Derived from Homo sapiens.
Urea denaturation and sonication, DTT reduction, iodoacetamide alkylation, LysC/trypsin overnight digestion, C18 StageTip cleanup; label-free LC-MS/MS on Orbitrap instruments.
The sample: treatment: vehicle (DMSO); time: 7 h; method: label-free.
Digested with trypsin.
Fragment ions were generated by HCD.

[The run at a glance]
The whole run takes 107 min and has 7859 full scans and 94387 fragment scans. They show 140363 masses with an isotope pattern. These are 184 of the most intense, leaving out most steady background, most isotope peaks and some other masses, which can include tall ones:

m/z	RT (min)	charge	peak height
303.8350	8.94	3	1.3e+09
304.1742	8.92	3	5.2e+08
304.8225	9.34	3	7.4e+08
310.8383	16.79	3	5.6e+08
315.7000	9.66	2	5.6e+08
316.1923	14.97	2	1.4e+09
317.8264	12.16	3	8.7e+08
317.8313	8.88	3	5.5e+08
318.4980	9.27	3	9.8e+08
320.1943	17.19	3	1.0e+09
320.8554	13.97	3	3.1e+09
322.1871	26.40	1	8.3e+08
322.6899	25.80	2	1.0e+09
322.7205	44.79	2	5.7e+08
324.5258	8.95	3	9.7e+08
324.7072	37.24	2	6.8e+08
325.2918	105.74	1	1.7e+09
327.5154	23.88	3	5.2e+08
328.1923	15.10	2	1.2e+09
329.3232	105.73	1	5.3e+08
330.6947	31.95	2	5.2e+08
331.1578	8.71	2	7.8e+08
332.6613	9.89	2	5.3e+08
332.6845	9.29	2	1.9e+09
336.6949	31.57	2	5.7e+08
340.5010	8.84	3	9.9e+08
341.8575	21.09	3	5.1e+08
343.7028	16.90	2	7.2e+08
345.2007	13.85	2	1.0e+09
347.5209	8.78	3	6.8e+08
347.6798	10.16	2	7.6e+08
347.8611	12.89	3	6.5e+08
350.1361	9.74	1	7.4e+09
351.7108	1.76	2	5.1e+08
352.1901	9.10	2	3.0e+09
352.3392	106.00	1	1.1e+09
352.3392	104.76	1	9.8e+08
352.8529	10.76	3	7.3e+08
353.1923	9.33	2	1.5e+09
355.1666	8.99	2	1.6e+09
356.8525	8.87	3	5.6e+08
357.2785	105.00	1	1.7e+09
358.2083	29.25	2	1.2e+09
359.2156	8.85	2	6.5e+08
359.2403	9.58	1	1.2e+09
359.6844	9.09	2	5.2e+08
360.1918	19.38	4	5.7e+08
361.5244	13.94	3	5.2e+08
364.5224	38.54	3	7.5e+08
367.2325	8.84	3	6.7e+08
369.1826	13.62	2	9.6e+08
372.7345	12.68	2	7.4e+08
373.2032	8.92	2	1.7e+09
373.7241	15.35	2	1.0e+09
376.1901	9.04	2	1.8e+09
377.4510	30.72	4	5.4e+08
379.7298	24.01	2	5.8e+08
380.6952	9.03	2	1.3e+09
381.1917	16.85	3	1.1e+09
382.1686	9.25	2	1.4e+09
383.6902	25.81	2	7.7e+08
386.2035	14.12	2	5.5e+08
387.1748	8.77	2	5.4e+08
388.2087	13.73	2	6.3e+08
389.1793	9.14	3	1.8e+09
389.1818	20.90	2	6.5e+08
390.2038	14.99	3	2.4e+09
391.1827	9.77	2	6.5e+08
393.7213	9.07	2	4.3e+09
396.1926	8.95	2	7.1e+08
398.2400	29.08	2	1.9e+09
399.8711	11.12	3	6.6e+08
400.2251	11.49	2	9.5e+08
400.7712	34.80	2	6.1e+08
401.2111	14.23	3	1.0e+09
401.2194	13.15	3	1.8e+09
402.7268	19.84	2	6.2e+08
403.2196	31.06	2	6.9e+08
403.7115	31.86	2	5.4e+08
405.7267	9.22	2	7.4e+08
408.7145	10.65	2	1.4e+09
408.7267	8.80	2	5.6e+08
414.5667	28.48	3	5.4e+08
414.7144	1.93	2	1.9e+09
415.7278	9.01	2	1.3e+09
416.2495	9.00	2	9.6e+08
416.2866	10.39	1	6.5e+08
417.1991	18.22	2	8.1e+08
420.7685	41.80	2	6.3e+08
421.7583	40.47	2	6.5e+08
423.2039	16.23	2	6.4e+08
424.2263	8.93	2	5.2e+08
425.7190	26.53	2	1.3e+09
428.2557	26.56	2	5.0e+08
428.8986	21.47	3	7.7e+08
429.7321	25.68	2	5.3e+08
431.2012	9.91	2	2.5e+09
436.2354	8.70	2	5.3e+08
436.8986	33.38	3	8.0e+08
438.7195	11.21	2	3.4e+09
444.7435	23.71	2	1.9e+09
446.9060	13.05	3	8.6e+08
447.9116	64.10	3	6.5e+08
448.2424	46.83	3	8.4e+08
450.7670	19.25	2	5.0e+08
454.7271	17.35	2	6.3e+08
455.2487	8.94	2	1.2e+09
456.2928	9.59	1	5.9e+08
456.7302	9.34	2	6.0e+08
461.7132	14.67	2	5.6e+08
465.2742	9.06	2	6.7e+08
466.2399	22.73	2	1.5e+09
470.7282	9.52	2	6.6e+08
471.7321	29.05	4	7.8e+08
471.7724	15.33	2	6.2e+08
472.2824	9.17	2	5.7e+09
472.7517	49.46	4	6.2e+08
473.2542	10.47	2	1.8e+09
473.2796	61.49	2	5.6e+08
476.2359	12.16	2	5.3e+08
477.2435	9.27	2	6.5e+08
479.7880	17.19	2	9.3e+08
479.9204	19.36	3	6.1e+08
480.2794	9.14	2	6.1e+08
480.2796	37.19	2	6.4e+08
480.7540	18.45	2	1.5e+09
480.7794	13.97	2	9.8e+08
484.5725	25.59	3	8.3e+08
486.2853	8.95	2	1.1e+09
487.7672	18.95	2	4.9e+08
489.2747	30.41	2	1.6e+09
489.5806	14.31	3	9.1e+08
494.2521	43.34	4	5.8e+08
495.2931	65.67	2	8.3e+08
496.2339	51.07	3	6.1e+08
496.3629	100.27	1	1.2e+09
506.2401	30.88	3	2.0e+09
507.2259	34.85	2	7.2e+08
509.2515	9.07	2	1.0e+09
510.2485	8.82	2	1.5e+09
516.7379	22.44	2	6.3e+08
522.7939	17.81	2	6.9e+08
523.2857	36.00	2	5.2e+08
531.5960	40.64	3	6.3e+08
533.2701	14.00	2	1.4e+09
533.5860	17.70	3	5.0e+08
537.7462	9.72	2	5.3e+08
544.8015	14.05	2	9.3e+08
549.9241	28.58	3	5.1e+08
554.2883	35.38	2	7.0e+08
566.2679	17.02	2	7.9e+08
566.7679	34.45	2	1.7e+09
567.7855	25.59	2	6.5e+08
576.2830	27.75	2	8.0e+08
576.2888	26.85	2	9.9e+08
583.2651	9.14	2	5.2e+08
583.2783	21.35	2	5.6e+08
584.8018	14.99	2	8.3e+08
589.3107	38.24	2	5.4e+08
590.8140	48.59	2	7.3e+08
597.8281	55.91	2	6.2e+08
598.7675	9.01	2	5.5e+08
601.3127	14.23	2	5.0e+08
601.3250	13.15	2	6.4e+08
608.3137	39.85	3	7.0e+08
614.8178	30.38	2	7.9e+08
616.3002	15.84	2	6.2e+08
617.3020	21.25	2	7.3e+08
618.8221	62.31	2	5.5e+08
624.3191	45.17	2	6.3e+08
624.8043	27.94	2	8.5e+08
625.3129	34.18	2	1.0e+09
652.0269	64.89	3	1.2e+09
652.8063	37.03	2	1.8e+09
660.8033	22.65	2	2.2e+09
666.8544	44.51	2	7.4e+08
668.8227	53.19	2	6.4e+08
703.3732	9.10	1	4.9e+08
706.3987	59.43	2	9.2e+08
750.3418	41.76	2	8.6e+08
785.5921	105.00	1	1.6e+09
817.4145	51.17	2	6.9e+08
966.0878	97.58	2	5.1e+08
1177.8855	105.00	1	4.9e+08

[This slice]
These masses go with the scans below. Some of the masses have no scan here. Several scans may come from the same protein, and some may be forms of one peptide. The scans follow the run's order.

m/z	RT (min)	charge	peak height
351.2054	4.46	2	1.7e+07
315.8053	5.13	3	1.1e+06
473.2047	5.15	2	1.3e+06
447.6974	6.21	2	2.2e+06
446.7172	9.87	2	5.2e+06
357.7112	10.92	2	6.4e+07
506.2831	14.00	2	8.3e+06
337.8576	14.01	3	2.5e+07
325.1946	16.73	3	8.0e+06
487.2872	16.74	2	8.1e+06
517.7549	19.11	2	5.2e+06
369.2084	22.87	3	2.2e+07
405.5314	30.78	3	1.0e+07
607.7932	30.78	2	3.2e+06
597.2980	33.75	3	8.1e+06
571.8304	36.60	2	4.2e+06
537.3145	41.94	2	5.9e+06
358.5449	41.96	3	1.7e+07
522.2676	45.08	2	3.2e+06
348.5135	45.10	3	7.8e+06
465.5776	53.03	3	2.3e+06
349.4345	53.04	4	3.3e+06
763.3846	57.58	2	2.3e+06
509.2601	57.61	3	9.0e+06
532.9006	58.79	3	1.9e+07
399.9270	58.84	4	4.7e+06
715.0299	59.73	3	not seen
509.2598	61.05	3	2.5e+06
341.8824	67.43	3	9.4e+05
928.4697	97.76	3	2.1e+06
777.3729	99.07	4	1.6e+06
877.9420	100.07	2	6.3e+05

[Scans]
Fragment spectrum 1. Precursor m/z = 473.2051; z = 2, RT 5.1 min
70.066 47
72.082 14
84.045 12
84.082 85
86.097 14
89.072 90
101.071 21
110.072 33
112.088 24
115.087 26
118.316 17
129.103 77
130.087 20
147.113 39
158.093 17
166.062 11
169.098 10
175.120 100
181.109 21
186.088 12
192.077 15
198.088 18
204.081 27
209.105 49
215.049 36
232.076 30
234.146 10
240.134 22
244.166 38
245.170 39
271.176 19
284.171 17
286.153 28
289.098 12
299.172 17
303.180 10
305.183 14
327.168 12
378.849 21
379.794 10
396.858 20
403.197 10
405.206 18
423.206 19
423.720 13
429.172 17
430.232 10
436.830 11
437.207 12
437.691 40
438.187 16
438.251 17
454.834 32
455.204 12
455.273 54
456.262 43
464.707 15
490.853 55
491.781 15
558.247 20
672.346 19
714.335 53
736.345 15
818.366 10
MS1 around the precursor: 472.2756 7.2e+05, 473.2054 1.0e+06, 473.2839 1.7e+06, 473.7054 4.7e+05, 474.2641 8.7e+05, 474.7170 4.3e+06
Top candidate: AC(+57.02)GVNC(+57.02)HK
Confidence: 99%
Source protein: RAS guanyl-releasing protein 2 (RASGRP2, Q7LDG7)
Annotated peaks:
  72.082 Imm-V
  84.082 Imm-K-NH3
  110.072 Imm-H
  129.103 y1-H2O
  130.087 y1-NH3
  147.113 y1
  204.081 a2
  232.076 b2
  284.171 y2
  289.098 b3
  429.172 y7-NH3++
  437.691 y7++
  558.247 y4
  714.335 y6

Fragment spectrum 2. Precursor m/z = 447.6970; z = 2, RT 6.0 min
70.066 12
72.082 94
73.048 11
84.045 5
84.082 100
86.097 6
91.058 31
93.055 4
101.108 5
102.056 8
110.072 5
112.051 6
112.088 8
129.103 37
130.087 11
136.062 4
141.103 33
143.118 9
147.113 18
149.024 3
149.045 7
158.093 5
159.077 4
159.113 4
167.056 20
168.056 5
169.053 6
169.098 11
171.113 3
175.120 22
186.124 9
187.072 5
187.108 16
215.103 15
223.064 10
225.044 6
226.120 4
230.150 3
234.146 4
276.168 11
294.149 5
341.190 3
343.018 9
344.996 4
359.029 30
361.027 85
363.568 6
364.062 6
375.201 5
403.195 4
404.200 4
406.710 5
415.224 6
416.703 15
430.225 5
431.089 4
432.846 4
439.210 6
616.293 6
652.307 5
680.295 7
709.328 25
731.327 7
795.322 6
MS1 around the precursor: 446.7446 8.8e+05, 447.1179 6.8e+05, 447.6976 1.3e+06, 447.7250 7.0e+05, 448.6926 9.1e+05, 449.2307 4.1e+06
Top candidate: VDEEQM(+15.99)K
Confidence: 99%
Source protein: X-ray repair cross-complementing protein 5 (XRCC5, P13010)
Annotated peaks:
  72.082 Imm-V
  84.045 Imm-E-H2O
  84.082 Imm-K-NH3
  101.108 Imm-K
  102.056 Imm-E
  129.103 y1-H2O
  130.087 y1-NH3
  147.113 y1
  187.108 a2
  215.103 b2
  230.150 y2-CH4SO
  294.149 y2
  404.200 y3-H2O
  616.293 y5-CH4SO
  680.295 y5
  731.327 y6-CH4SO
  795.322 y6

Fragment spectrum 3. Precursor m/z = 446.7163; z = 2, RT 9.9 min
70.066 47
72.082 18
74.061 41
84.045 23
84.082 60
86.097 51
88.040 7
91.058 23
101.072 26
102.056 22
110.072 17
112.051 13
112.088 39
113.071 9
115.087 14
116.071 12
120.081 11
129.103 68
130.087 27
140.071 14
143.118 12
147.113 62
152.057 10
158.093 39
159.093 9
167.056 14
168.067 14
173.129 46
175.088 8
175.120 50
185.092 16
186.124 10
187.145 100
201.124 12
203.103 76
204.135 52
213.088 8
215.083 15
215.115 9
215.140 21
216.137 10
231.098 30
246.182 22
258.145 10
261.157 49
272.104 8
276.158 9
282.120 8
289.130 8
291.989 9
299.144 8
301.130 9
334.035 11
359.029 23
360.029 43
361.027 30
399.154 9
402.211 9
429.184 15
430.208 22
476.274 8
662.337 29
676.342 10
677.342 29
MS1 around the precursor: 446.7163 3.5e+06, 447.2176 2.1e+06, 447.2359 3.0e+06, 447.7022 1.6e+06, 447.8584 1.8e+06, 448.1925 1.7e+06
Top candidate: TEGETEVK
Confidence: 98%
Source protein: Spermatid perinuclear RNA-binding protein (STRBP, Q96SI9)
Annotated peaks:
  72.082 Imm-V
  74.061 a1
  84.045 Imm-E-H2O
  84.082 Imm-K-NH3
  102.056 Imm-E
  129.103 y1-H2O
  130.087 y1-NH3
  147.113 y1
  203.103 a2
  213.088 b2-H2O
  231.098 b2
  246.182 y2
  399.154 b4-H2O
  476.274 y4
  662.337 y6

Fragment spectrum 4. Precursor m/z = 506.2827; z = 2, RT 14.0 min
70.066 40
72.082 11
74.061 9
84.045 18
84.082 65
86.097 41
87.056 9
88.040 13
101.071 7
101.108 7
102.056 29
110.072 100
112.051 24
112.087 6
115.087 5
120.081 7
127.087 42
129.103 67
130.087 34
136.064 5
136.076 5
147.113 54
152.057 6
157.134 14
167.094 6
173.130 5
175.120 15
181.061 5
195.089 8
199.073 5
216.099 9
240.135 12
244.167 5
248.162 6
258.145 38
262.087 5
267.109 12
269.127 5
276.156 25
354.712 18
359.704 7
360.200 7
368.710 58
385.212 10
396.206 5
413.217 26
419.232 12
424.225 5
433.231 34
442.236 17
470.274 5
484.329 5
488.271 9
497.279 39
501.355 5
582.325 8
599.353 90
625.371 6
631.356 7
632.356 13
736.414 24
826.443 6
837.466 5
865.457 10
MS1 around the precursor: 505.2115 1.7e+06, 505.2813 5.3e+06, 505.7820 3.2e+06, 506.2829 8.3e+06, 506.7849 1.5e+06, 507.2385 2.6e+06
Top candidate: RLTLDHEK
Confidence: 85%
Source protein: U3 small nucleolar ribonucleoprotein protein MPP10 (MPHOSPH10, O00566)
Annotated peaks:
  74.061 Imm-T
  84.045 Imm-E-H2O
  84.082 Imm-K-NH3
  86.097 Imm-L/I
  88.040 Imm-D
  101.108 Imm-K
  102.056 Imm-E
  110.072 Imm-H
  112.087 Imm-R-NH3
  129.103 y1-H2O
  130.087 y1-NH3
  147.113 y1
  258.145 y2-H2O
  267.109 internal-HE
  276.156 y2
  359.704 b6-H2O++
  360.200 b6-NH3++
  368.710 b6++
  413.217 y3
  419.232 y7-H2O++
  424.225 b7-H2O++
  433.231 b7++
  484.329 b4
  497.279 parent-H2O++
  582.325 b5-NH3
  599.353 b5
  736.414 b6
  837.466 a7
  865.457 b7

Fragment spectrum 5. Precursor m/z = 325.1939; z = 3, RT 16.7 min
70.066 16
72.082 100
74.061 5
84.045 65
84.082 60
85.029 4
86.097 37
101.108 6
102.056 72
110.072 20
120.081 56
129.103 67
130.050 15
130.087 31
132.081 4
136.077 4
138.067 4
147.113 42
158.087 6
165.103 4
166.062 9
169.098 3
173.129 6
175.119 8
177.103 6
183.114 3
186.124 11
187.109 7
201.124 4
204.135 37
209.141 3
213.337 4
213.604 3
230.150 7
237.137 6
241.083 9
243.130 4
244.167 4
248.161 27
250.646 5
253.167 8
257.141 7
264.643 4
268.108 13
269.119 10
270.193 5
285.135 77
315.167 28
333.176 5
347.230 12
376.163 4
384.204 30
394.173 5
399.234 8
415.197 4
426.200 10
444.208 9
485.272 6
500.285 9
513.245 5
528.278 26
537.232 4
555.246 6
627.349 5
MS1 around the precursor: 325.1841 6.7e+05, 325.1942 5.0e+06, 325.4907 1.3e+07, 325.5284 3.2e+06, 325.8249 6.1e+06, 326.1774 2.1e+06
Top candidate: LREEVVTK
Confidence: 99%
Source protein: Ras GTPase-activating-like protein IQGAP2 (IQGAP2, Q13576)
Annotated peaks:
  72.082 Imm-V
  74.061 y1++
  84.045 Imm-E-H2O
  84.082 Imm-K-NH3
  86.097 Imm-L/I
  101.108 Imm-K
  102.056 Imm-E
  129.103 y1-H2O
  130.087 y1-NH3
  147.113 y1
  230.150 y2-H2O
  248.161 y2
  253.167 b2-NH3
  264.643 b4++
  270.193 b2
  347.230 y3
  399.234 b3
  415.197 internal-REE
  500.285 a4
  528.278 b4
  627.349 b5

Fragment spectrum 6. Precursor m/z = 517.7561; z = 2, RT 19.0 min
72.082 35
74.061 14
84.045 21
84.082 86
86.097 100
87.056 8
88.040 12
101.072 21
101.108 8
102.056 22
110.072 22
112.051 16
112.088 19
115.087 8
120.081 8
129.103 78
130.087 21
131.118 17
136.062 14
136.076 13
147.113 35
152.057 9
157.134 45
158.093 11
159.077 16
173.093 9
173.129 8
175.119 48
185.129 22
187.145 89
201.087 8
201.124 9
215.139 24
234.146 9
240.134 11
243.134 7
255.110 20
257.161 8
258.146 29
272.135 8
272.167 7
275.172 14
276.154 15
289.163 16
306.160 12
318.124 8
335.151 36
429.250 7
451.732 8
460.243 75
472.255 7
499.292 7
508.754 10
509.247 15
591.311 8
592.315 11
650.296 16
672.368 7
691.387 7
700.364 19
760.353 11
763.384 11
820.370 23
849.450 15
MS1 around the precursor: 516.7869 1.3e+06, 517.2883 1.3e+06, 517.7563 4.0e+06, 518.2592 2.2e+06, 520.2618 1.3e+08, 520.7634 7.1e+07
Top candidate: DRLSVEC(+57.02)R
Confidence: 99%
Source protein: RAS guanyl-releasing protein 2 (RASGRP2, Q7LDG7)
Annotated peaks:
  72.082 Imm-V
  84.045 Imm-E-H2O
  86.097 Imm-L/I
  88.040 a1
  102.056 Imm-E
  112.088 Imm-R-NH3
  158.093 y1-NH3
  175.119 y1
  255.110 b2-NH3
  272.135 b2
  318.124 y2-NH3
  335.151 y2
  451.732 y7-NH3++
  460.243 y7++
  472.255 b4
  508.754 parent-H2O++
  509.247 parent-NH3++
  650.296 y5
  672.368 a6
  700.364 b6
  763.384 y6

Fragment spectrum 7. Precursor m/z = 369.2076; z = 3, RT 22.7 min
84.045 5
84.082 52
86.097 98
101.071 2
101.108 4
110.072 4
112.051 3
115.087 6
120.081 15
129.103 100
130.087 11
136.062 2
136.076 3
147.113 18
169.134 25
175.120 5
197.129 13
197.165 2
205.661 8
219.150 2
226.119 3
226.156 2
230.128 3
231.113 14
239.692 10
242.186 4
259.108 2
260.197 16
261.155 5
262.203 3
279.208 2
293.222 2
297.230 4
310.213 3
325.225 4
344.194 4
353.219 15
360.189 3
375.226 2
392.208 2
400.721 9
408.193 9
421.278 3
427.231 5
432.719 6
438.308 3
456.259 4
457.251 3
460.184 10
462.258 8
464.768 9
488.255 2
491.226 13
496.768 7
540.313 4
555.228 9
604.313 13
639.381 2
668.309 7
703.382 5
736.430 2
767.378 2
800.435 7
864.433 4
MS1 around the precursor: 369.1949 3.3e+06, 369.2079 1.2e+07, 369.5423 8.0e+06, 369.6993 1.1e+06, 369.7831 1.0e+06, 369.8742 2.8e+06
Top candidate: IKPVLM(+15.99)M(+15.99)NK
Confidence: 99%
Source protein: Elongation factor 2 (EEF2, P13639)
Annotated peaks:
  84.082 Imm-K-NH3
  86.097 Imm-L/I
  101.108 Imm-K
  129.103 y1-H2O
  130.087 y1-NH3
  147.113 y1
  242.186 b2
  261.155 y2
  310.213 internal-PVL
  325.225 internal-KPV
  344.194 y3-CH4SO
  400.721 y7-CH4SO++
  408.193 y3
  421.278 b4-NH3
  432.719 y7++
  438.308 b4
  457.251 internal-PVLM(+15.99)
  464.768 y8-CH4SO++
  488.255 y8-NH3++
  491.226 y4-CH4SO
  496.768 y8++
  555.228 y4
  604.313 y5-CH4SO
  668.309 y5
  703.382 y6-CH4SO
  767.378 y6
  800.435 y7-CH4SO
  864.433 y7

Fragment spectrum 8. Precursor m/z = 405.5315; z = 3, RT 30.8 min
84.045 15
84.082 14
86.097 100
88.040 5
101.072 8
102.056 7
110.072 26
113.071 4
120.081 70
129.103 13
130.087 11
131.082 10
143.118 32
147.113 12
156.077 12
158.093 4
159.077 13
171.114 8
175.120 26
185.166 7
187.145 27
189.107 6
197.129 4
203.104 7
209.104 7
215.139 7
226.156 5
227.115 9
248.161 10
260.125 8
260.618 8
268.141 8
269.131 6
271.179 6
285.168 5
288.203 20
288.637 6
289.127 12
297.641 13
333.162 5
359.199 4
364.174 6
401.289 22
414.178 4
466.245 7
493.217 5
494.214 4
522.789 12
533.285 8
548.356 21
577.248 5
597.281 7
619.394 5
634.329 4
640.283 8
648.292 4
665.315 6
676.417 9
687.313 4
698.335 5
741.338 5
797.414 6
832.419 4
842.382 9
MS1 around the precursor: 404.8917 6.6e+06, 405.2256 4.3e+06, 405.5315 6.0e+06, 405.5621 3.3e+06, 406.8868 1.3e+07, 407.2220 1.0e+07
Top candidate: TGTITTFEHAH
Confidence: 99%
Source protein: Elongation factor 2 (EEF2, P13639)
Annotated peaks:
  84.045 Imm-E-H2O
  86.097 Imm-L/I
  102.056 Imm-E
  110.072 Imm-H
  120.081 Imm-F
  131.082 a2
  156.077 y1
  159.077 b2
  209.104 y2-H2O
  227.115 y2
  260.125 b3
  364.174 y3
  414.178 internal-FEH
  493.217 y4
  640.283 y5
  741.338 y6
  842.382 y7

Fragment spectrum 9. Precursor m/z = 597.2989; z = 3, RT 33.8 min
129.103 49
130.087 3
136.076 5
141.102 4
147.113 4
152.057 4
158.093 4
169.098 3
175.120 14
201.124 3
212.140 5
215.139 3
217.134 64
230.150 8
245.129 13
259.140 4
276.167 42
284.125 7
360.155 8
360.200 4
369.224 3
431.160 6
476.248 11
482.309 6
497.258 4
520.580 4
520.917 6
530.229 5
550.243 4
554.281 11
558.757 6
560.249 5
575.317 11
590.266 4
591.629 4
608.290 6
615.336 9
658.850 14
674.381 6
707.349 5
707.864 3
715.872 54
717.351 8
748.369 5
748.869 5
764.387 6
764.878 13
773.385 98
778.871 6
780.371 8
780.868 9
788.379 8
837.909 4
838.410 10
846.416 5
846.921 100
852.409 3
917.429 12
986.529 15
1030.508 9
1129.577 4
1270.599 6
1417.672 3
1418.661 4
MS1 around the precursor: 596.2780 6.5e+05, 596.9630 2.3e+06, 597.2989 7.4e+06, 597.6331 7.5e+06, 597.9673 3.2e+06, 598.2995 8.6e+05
Top candidate: PFDNSSRPSQVVAETR
Confidence: 99%
Source protein: Elongation factor 2 (EEF2, P13639)
Annotated peaks:
  158.093 y1-NH3
  175.120 y1
  217.134 a2
  245.129 b2
  259.140 y2-NH3
  276.167 y2
  360.155 b3
  476.248 y4
  550.243 b10-NH3++
  558.757 b10++
  575.317 y5
  591.629 parent-NH3+++
  608.290 b11++
  615.336 y11++
  658.850 y12++
  674.381 y6
  715.872 y13++
  748.869 b14-H2O++
  764.387 y14-H2O++
  764.878 y14-NH3++
  773.385 y14++
  837.909 y15-H2O++
  838.410 y15-NH3++
  846.921 y15++
  986.529 y9

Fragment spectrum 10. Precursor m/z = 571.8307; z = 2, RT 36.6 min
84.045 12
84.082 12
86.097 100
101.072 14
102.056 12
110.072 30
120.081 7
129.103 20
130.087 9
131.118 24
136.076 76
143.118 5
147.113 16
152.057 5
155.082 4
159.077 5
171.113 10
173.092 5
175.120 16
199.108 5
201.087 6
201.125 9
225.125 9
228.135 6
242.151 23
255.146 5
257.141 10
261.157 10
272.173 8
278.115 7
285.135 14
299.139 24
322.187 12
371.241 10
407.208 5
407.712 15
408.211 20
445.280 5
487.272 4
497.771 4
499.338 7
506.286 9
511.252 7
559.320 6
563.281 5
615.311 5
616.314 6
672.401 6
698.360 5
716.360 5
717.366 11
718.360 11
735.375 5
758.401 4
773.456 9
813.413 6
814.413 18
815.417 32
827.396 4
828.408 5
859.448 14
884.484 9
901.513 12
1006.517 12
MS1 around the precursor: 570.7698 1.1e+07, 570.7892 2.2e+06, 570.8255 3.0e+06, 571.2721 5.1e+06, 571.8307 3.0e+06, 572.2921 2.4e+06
Top candidate: LQQTLNALNK
Confidence: 99%
Source protein: Ras GTPase-activating-like protein IQGAP2 (IQGAP2, Q13576)
Annotated peaks:
  84.045 Imm-Q-NH3
  84.082 Imm-K-NH3
  86.097 Imm-L/I
  101.072 Imm-Q
  129.103 y1-H2O
  130.087 y1-NH3
  147.113 y1
  225.125 b2-NH3
  242.151 b2
  261.157 y2
  445.280 y4
  506.286 y9-H2O++
  559.320 y5
  672.401 y6
  773.456 y7
  884.484 y8-NH3
  901.513 y8

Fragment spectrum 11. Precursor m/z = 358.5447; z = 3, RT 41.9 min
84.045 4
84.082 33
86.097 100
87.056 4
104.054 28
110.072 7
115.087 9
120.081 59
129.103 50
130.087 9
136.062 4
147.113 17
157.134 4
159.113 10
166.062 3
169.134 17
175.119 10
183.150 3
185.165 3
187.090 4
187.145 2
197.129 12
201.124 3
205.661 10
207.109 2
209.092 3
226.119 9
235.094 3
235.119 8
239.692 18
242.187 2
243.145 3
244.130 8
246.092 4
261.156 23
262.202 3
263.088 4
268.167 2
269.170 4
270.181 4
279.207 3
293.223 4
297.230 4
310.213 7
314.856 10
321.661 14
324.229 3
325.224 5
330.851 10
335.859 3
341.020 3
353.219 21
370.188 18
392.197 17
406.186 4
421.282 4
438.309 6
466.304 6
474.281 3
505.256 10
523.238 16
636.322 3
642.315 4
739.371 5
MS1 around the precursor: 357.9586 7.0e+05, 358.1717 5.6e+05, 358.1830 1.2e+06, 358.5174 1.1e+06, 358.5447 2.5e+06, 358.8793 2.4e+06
Compared with scan 7, this peptide measures about 31.99 Da lighter. Shared peaks include scan 7's b2, b4, y1 and y2. Shifted by that mass: scan 7's y4 to 523.238, y5 to 636.322.
Top candidate: IKPVLMMNK
Confidence: 99%
Source protein: Elongation factor 2 (EEF2, P13639)
Annotated peaks:
  84.082 Imm-K-NH3
  86.097 Imm-L/I
  87.056 Imm-N
  104.054 Imm-M
  129.103 y1-H2O
  130.087 y1-NH3
  147.113 y1
  242.187 b2
  243.145 y2-H2O
  244.130 y2-NH3
  261.156 y2
  310.213 internal-PVL
  325.224 internal-KPV
  392.197 y3
  421.282 b4-NH3
  438.309 b4
  523.238 y4
  636.322 y5

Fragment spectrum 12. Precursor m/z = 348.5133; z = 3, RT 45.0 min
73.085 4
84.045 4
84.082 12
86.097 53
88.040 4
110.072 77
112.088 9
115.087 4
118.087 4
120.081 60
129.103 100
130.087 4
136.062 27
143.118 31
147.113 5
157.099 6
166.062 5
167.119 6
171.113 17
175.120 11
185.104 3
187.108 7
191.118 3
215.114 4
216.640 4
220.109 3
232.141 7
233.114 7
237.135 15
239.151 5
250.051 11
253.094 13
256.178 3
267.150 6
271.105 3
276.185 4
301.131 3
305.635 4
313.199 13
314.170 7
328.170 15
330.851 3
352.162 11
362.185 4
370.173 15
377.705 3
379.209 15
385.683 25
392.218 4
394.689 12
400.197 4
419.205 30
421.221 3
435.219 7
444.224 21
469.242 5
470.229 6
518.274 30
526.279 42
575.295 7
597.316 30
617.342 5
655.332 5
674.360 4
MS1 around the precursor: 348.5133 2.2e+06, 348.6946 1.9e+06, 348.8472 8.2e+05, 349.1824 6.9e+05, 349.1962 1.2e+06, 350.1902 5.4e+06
Top candidate: GVRFDVHDV
Confidence: 85%
Source protein: Elongation factor 2 (EEF2, P13639)
Annotated peaks:
  88.040 Imm-D
  110.072 Imm-H
  112.088 Imm-R-NH3
  118.087 y1
  120.081 Imm-F
  129.103 a2
  157.099 b2
  233.114 y2
  313.199 b3
  352.162 y3-H2O
  370.173 y3
  419.205 internal-RFD
  435.219 y7-H2O++
  444.224 y7++
  469.242 y4
  518.274 internal-VRFD
  575.295 b5
  674.360 b6

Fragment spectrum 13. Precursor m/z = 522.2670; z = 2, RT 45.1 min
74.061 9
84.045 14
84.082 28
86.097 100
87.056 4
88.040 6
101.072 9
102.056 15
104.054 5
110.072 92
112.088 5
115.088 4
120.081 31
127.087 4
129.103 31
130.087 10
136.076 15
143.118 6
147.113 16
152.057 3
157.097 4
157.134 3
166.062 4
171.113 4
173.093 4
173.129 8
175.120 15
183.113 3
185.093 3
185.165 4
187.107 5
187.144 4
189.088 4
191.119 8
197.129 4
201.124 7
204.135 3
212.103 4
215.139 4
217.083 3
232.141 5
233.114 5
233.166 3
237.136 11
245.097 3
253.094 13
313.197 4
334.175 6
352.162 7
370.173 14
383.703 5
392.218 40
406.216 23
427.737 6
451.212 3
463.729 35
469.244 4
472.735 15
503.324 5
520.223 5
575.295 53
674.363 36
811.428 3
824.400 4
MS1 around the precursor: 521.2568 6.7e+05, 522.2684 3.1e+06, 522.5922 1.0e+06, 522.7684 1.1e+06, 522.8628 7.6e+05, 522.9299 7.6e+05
The same neutral mass as scan 12, at another charge and at about the same time. The peaks in common include that scan's b2, b3, b5, b6, y2, y3 and y4.
Top candidate: GVRFDVHDV
Confidence: 98%
Source protein: Elongation factor 2 (EEF2, P13639)
Annotated peaks:
  88.040 Imm-D
  110.072 Imm-H
  112.088 Imm-R-NH3
  120.081 Imm-F
  129.103 a2
  157.097 b2
  233.114 y2
  237.136 internal-VH
  253.094 internal-HD
  313.197 b3
  352.162 y3-H2O
  370.173 y3
  406.216 b7++
  463.729 b8++
  469.244 y4
  575.295 b5
  674.363 b6
  811.428 b7

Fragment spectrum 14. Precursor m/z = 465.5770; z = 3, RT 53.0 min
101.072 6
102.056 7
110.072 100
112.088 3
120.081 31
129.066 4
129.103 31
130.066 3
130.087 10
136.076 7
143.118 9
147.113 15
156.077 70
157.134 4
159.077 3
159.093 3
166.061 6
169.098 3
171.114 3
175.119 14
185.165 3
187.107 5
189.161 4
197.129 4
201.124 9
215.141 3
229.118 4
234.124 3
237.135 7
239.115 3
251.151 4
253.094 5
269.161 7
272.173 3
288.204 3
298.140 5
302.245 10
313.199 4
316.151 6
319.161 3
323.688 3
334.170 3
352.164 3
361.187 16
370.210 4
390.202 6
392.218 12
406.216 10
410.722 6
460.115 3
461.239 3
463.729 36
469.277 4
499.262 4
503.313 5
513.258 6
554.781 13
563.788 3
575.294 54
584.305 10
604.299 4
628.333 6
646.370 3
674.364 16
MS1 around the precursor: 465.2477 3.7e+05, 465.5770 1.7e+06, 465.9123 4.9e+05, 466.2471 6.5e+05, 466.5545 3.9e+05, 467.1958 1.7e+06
Relative to scan 13, this peptide measures about 351.19 Da heavier. The peaks in common include that scan's b3, b5, b6, b7++ and b8++. Moved by the same mass: scan 13's y2 to 584.305 (y5 here).
Top candidate: GVRFDVHDVTLH
Confidence: 99%
Source protein: Elongation factor 2 (EEF2, P13639)
Annotated peaks:
  110.072 Imm-H
  112.088 Imm-R-NH3
  120.081 Imm-F
  129.103 a2
  156.077 y1
  197.129 internal-TL-H2O
  201.124 internal-VT
  215.141 internal-TL
  237.135 internal-VH
  251.151 y2-H2O
  253.094 internal-HD
  269.161 y2
  298.140 internal-DVT-H2O
  313.199 b3
  316.151 internal-DVT
  352.164 internal-DVH
  361.187 y6++
  370.210 y3
  406.216 b7++
  410.722 y7++
  463.729 b8++
  469.277 y4
  513.258 b9++
  554.781 b10-H2O++
  563.788 b10++
  575.294 b5
  584.305 y5
  646.370 a6
  674.364 b6

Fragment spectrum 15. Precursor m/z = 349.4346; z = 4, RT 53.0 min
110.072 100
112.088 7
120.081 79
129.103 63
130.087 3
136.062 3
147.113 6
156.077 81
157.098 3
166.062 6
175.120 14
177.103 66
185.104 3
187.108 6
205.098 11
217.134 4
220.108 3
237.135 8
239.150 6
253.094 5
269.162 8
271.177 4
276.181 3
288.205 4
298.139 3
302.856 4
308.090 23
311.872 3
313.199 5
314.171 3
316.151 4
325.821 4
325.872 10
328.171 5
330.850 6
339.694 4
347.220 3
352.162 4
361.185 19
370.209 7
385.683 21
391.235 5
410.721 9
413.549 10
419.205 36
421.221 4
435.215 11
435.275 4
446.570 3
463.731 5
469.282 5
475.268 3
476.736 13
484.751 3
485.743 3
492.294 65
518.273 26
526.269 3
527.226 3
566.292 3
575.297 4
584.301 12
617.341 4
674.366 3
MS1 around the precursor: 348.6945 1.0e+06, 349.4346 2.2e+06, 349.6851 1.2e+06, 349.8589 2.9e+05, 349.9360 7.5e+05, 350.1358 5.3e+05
Same neutral mass as scan 14, at another charge and at about the same time. The peaks in common include that scan's b8++, y1, y2, y3, y4, y5, y6++ and y7++.
Top candidate: GVRFDVHDVTLH
Confidence: 99%
Source protein: Elongation factor 2 (EEF2, P13639)
Annotated peaks:
  110.072 Imm-H
  112.088 Imm-R-NH3
  120.081 Imm-F
  129.103 a2
  156.077 y1
  157.098 b2
  237.135 internal-VH
  253.094 internal-HD
  269.162 y2
  298.139 internal-DVT-H2O
  313.199 b3
  316.151 internal-DVT
  352.162 internal-DVH
  361.185 y6++
  370.209 y3
  410.721 y7++
  413.549 y10+++
  419.205 internal-RFD
  446.570 y11+++
  463.731 b8++
  469.282 y4
  518.273 internal-VRFD
  566.292 y5-H2O
  575.297 b5
  584.301 y5
  674.366 b6

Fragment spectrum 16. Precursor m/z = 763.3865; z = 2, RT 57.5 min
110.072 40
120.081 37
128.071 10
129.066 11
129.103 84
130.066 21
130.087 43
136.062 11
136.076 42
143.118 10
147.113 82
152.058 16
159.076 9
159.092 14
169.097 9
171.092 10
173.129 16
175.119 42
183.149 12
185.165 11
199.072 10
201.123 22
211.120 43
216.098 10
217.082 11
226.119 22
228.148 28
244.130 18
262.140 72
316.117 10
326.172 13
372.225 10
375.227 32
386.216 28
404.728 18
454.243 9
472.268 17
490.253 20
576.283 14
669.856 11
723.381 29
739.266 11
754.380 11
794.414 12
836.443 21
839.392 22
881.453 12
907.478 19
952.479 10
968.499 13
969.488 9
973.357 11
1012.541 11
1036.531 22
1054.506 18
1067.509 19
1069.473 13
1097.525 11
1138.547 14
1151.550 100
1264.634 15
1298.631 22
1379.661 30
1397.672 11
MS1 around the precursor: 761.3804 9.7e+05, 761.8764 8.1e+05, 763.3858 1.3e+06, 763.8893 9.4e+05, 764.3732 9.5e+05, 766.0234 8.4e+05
Top candidate: ARPFPD(-18.01)GLAEDIDK
Confidence: 85%
Source protein: Elongation factor 2 (EEF2, P13639)
Annotated peaks:
  120.081 Imm-F
  129.103 y1-H2O
  130.087 y1-NH3
  147.113 y1
  211.120 b2-NH3
  228.148 b2
  244.130 y2-H2O
  262.140 y2
  316.117 internal-AED
  375.227 y3
  454.243 b9++
  472.268 b4
  490.253 y4
  576.283 b11++
  754.380 parent-H2O++
  836.443 b8
  907.478 b9
  1036.531 b10
  1054.506 y10
  1151.550 b11
  1264.634 b12
  1298.631 y12
  1379.661 b13

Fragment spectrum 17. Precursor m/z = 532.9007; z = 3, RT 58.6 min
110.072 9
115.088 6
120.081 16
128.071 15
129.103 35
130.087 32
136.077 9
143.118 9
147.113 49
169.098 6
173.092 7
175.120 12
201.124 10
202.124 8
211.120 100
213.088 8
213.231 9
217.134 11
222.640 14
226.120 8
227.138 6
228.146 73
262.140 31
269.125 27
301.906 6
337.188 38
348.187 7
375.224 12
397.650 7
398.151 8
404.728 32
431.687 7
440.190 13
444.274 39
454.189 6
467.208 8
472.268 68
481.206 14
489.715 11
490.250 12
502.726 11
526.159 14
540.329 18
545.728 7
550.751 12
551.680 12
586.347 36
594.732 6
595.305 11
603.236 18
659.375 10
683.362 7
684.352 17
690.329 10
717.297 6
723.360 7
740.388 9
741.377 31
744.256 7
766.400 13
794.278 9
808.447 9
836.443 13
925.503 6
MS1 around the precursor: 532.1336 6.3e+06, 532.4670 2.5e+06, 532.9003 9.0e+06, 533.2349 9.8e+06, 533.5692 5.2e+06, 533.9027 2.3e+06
Against scan 16, this peptide measures about 70.92 Da heavier. Recurring here: scan 16's b2, b4, y1, y2, y3 and y4.
Top candidate: ARPFPDGLAEDIDK, carrying an iron(III) ion in place of three protons (+52.911 Da) at an undetermined site
Confidence: 90%
Source protein: Elongation factor 2 (EEF2, P13639)
Annotated peaks:
  120.081 Imm-F
  129.103 y1-H2O
  130.087 y1-NH3
  147.113 y1
  211.120 b2-NH3
  228.146 b2
  262.140 y2
  375.224 y3
  397.650 b7++
  444.274 a4
  454.189 b8++
  472.268 b4
  490.250 y4
  690.329 y6
  794.278 b7

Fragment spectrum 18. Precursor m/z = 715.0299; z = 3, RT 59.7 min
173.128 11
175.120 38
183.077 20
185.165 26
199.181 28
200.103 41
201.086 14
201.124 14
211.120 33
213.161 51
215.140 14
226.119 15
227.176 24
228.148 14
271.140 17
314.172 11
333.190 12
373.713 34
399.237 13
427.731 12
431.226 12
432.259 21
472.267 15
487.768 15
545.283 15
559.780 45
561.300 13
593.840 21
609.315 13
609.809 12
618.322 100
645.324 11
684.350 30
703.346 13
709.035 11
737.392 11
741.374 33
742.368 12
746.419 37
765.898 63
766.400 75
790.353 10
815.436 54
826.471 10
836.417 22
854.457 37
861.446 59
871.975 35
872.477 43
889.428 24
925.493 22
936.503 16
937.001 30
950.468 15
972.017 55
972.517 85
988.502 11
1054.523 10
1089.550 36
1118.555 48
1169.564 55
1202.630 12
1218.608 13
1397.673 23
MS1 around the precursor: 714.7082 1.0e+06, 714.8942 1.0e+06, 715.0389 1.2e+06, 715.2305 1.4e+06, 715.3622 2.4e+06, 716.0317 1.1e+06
Top candidate: ARPFPDGLAEDIDKGEVSAR
Confidence: 99%
Source protein: Elongation factor 2 (EEF2, P13639)
Annotated peaks:
  175.120 y1
  183.077 internal-AE-H2O
  201.086 internal-AE
  211.120 b2-NH3
  228.148 b2
  314.172 internal-LAE
  333.190 y3
  373.713 y7++
  427.731 b8++
  431.226 y8++
  432.259 y4
  472.267 b4
  487.768 y9++
  545.283 y10++
  561.300 y5
  609.809 y11++
  618.322 y6
  645.324 y12++
  684.350 b6
  709.035 parent-H2O+++
  741.374 b7
  746.419 y7
  836.417 y16++
  854.457 b8
  861.446 y8
  925.493 b9
  1089.550 y10
  1169.564 b11
  1218.608 y11
  1397.673 b13

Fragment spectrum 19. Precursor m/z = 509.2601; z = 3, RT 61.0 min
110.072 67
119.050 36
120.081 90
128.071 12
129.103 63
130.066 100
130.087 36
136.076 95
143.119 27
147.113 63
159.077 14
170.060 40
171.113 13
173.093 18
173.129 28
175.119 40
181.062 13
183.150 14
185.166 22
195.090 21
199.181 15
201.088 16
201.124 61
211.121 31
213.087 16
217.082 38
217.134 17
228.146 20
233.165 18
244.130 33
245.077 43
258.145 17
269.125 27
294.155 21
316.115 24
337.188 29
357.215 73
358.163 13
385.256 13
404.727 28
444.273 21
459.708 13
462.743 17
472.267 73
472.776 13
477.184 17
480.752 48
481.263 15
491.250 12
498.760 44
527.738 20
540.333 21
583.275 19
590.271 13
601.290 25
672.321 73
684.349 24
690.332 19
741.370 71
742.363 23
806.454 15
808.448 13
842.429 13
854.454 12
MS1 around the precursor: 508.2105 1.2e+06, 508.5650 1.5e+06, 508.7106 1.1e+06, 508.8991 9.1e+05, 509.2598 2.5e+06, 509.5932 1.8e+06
The same neutral mass as scan 16, at another charge, but 4 min later. A modification may sit on another residue here, which would move the fragments between the two sites. Recurring here: that scan's b2, b4 and y1.
Top candidate: ARPFPDGLAEDID(-18.01)K
Confidence: 85%
Source protein: Elongation factor 2 (EEF2, P13639)
Annotated peaks:
  120.081 Imm-F
  129.103 y1-H2O
  130.087 y1-NH3
  147.113 y1
  211.121 b2-NH3
  228.146 b2
  244.130 y2
  316.115 internal-AED
  357.215 y3
  358.163 internal-EDI
  444.273 a4
  472.267 b4
  583.275 y5-H2O
  601.290 y5
  672.321 y6
  684.349 b6
  690.332 b13++
  741.370 b7
  842.429 y8
  854.454 b8

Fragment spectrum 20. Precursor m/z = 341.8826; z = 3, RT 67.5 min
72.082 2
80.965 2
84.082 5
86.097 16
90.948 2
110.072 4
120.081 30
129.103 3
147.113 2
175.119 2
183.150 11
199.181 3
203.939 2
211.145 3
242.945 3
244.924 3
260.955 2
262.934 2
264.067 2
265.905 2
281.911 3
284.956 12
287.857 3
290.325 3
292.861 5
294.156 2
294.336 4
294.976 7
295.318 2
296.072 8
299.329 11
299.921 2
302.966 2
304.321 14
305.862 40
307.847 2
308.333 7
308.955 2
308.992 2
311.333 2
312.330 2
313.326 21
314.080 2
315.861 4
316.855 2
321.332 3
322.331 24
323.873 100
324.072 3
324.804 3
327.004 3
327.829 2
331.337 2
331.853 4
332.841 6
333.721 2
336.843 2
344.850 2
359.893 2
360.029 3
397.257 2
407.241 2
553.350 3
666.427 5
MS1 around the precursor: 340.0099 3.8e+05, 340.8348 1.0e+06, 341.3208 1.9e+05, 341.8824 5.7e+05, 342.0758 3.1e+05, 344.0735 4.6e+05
Top candidate: FPILGVHLK
Confidence: 90%
Source protein: RAS guanyl-releasing protein 2 (RASGRP2, Q7LDG7)
Annotated peaks:
  72.082 Imm-V
  84.082 Imm-K-NH3
  86.097 Imm-L/I
  110.072 Imm-H
  120.081 Imm-F
  129.103 y1-H2O
  147.113 y1
  292.861 y8+++
  333.721 y6++
  397.257 y3
  553.350 y5
  666.427 y6

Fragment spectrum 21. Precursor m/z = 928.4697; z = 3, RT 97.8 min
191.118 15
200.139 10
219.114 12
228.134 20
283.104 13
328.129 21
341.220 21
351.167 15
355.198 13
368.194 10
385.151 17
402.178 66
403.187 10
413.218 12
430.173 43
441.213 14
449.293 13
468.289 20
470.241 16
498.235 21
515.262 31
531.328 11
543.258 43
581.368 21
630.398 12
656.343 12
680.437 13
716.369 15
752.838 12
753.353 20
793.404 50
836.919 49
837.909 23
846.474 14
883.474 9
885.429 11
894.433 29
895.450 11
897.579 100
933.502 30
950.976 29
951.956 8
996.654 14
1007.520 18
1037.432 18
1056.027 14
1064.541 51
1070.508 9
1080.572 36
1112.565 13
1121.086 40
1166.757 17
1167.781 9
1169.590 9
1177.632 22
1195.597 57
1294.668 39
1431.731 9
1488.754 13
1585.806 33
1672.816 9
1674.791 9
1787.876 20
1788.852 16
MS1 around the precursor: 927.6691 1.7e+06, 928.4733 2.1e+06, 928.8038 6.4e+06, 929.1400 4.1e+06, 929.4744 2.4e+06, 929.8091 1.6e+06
Top candidate: D(-18.01)GAGFLINLIDSPGHVDFSSEVTAALR
Confidence: 85%
Source protein: Elongation factor 2 (EEF2, P13639)
Annotated peaks:
  200.139 internal-IN-CO
  228.134 internal-IN
  283.104 b4
  341.220 internal-LIN
  402.178 a5
  403.187 internal-SSEV
  430.173 b5
  515.262 a6
  531.328 y5
  543.258 b6
  630.398 y6
  656.343 b7
  716.369 y13++
  753.353 b8-NH3
  793.404 y15++
  836.919 y16++
  846.474 y8
  883.474 b9
  885.429 y17-H2O++
  894.433 y17++
  933.502 y9
  950.976 y18++
  1007.520 y19++
  1056.027 y20-NH3++
  1064.541 y20++
  1080.572 y10
  1112.565 y21-NH3++
  1121.086 y21++
  1177.632 y22++
  1195.597 y11
  1294.668 y12
  1431.731 y13
  1488.754 y14
  1585.806 y15
  1672.816 y16
  1787.876 y17

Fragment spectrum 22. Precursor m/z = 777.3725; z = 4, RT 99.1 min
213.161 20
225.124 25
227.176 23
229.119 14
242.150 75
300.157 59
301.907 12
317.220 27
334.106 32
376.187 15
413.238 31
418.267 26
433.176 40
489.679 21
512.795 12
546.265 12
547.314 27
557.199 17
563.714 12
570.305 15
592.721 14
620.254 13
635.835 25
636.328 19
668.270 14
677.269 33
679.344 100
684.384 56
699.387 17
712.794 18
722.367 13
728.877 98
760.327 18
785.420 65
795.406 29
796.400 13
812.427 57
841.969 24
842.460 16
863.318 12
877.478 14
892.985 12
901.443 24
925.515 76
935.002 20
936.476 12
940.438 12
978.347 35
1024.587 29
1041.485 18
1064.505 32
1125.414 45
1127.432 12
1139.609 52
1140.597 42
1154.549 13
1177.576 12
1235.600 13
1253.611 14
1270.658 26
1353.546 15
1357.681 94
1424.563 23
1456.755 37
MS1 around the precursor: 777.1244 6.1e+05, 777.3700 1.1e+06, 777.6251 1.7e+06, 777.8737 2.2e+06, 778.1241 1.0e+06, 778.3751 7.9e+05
Top candidate: IQPGSQQADFLDALIVSMDVIQHETIGK + an iron(III) ion in place of three protons (+52.911 Da) (site open)
Confidence: 90%
Source protein: X-ray repair cross-complementing protein 5 (XRCC5, P13010)
Annotated peaks:
  213.161 internal-IV
  225.124 b2-NH3
  227.176 internal-LI
  229.119 internal-LD
  242.150 b2
  300.157 internal-LDA
  317.220 y3
  334.106 internal-SMD
  376.187 internal-FLD
  413.238 internal-LDAL
  418.267 y4
  433.176 internal-VSMD
  512.795 y9++
  547.314 y5
  570.305 y10++
  635.835 y11++
  679.344 y12++
  728.877 y13++
  785.420 y14++
  795.406 y7-NH3
  812.427 y7
  841.969 y15++
  877.478 y16++
  925.515 y8
  935.002 y17++
  978.347 b9
  1024.587 y9
  1125.414 b10
  1139.609 y10
  1253.611 y11-NH3
  1270.658 y11
  1353.546 b12
  1357.681 y12
  1424.563 b13
  1456.755 y13

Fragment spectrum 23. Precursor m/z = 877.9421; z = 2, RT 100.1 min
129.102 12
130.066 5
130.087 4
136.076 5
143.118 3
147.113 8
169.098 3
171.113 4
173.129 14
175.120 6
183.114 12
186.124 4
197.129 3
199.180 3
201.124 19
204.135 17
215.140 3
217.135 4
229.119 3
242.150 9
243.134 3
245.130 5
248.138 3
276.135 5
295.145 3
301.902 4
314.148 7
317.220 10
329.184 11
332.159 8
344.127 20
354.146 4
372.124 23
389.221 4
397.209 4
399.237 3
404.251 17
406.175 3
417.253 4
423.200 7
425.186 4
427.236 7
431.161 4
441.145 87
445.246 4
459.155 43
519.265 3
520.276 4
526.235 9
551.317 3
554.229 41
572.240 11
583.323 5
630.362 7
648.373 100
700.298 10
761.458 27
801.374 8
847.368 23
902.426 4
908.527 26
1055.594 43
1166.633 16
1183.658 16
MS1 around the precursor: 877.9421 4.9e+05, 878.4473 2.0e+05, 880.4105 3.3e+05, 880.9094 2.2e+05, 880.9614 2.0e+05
Top candidate: C(+39.99)DISLQFFLPFSLGK
Confidence: 70%
Source protein: X-ray repair cross-complementing protein 5 (XRCC5, P13010), if the peptide is right
Annotated peaks:
  129.102 y1-H2O
  130.087 y1-NH3
  143.118 internal-LG-CO
  147.113 y1
  171.113 internal-LG
  173.129 internal-IS-CO
  183.114 internal-IS-H2O
  186.124 y2-H2O
  201.124 internal-IS
  204.135 y2
  217.135 internal-PF-CO
  229.119 internal-DI
  242.150 internal-LQ
  245.130 internal-PF
  248.138 internal-QF-CO
  276.135 internal-QF
  295.145 internal-FF
  314.148 internal-PFS-H2O
  317.220 y3
  329.184 internal-SLQ
  332.159 internal-PFS
  344.127 a3
  372.124 b3
  389.221 internal-LQF
  404.251 y4
  431.161 a4
  441.145 b4-H2O
  445.246 internal-LPFS
  459.155 b4
  551.317 y5
  554.229 b5-H2O
  572.240 b5
  583.323 y10-H2O++
  630.362 y6-H2O
  648.373 y6
  700.298 b6
  761.458 y7
  847.368 b7
  908.527 y8
  1055.594 y9
  1166.633 y10-NH3
  1183.658 y10

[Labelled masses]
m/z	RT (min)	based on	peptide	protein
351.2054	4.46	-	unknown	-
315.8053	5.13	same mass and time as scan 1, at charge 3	AC(+57.02)GVNC(+57.02)HK	RASGRP2
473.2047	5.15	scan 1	AC(+57.02)GVNC(+57.02)HK	RASGRP2
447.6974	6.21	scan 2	VDEEQM(+15.99)K	XRCC5
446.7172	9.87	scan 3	TEGETEVK	STRBP
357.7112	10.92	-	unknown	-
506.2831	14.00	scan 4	RLTLDHEK	MPHOSPH10
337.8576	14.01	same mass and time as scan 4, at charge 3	RLTLDHEK	MPHOSPH10
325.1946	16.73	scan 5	LREEVVTK	IQGAP2
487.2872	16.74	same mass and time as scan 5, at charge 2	LREEVVTK	IQGAP2
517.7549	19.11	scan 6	DRLSVEC(+57.02)R	RASGRP2
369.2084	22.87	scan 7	IKPVLM(+15.99)M(+15.99)NK	EEF2
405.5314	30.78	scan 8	TGTITTFEHAH	EEF2
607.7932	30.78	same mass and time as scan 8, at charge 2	TGTITTFEHAH	EEF2
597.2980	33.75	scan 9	PFDNSSRPSQVVAETR	EEF2
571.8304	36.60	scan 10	LQQTLNALNK	IQGAP2
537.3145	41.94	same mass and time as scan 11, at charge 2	IKPVLMMNK	EEF2
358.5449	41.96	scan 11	IKPVLMMNK	EEF2
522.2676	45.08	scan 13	GVRFDVHDV	EEF2
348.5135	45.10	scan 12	GVRFDVHDV	EEF2
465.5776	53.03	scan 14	GVRFDVHDVTLH	EEF2
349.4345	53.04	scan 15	GVRFDVHDVTLH	EEF2
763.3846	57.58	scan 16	ARPFPD(-18.01)GLAEDIDK	EEF2
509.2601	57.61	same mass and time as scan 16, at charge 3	ARPFPD(-18.01)GLAEDIDK	EEF2
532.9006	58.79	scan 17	ARPFPDGLAEDIDK with an iron(III) ion in place of three protons (+52.911 Da); the site is not settled	EEF2
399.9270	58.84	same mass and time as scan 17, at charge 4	ARPFPDGLAEDIDK with an iron(III) ion in place of three protons (+52.911 Da) (unlocalised)	EEF2
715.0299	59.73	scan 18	ARPFPDGLAEDIDKGEVSAR	EEF2
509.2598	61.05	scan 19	ARPFPDGLAEDID(-18.01)K	EEF2
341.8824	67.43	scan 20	FPILGVHLK	RASGRP2
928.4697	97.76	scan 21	D(-18.01)GAGFLINLIDSPGHVDFSSEVTAALR	EEF2
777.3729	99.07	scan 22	IQPGSQQADFLDALIVSMDVIQHETIGK plus an iron(III) ion in place of three protons (+52.911 Da), site not determined	XRCC5
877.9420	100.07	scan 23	C(+39.99)DISLQFFLPFSLGK (uncertain)	XRCC5, if the peptide is right

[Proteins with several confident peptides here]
- Scans 1, 6 and 20: 3 peptides of RAS guanyl-releasing protein 2 (RASGRP2, Q7LDG7). These scans cover residues 301-309, 531-538 and 542-549 of its 609 residues.
- Scans 2 and 22: 2 peptides of X-ray repair cross-complementing protein 5 (XRCC5, P13010). These scans cover residues 98-125 and 326-332 of its 732 residues. Scan 23 may belong here too.
- Scans 5 and 10: 2 peptides of Ras GTPase-activating-like protein IQGAP2 (IQGAP2, Q13576). These scans cover residues 807-814 and 1421-1430 of its 1575 residues.
- Scans 7, 8, 9, 11, 12, 13, 14, 15, 16, 17, 18, 19 and 21: 8 peptides of Elongation factor 2 (EEF2, P13639). These scans cover residues 94-120, 151-159, 482-492, 606-625, 699-710 and 824-839 of its 858 residues.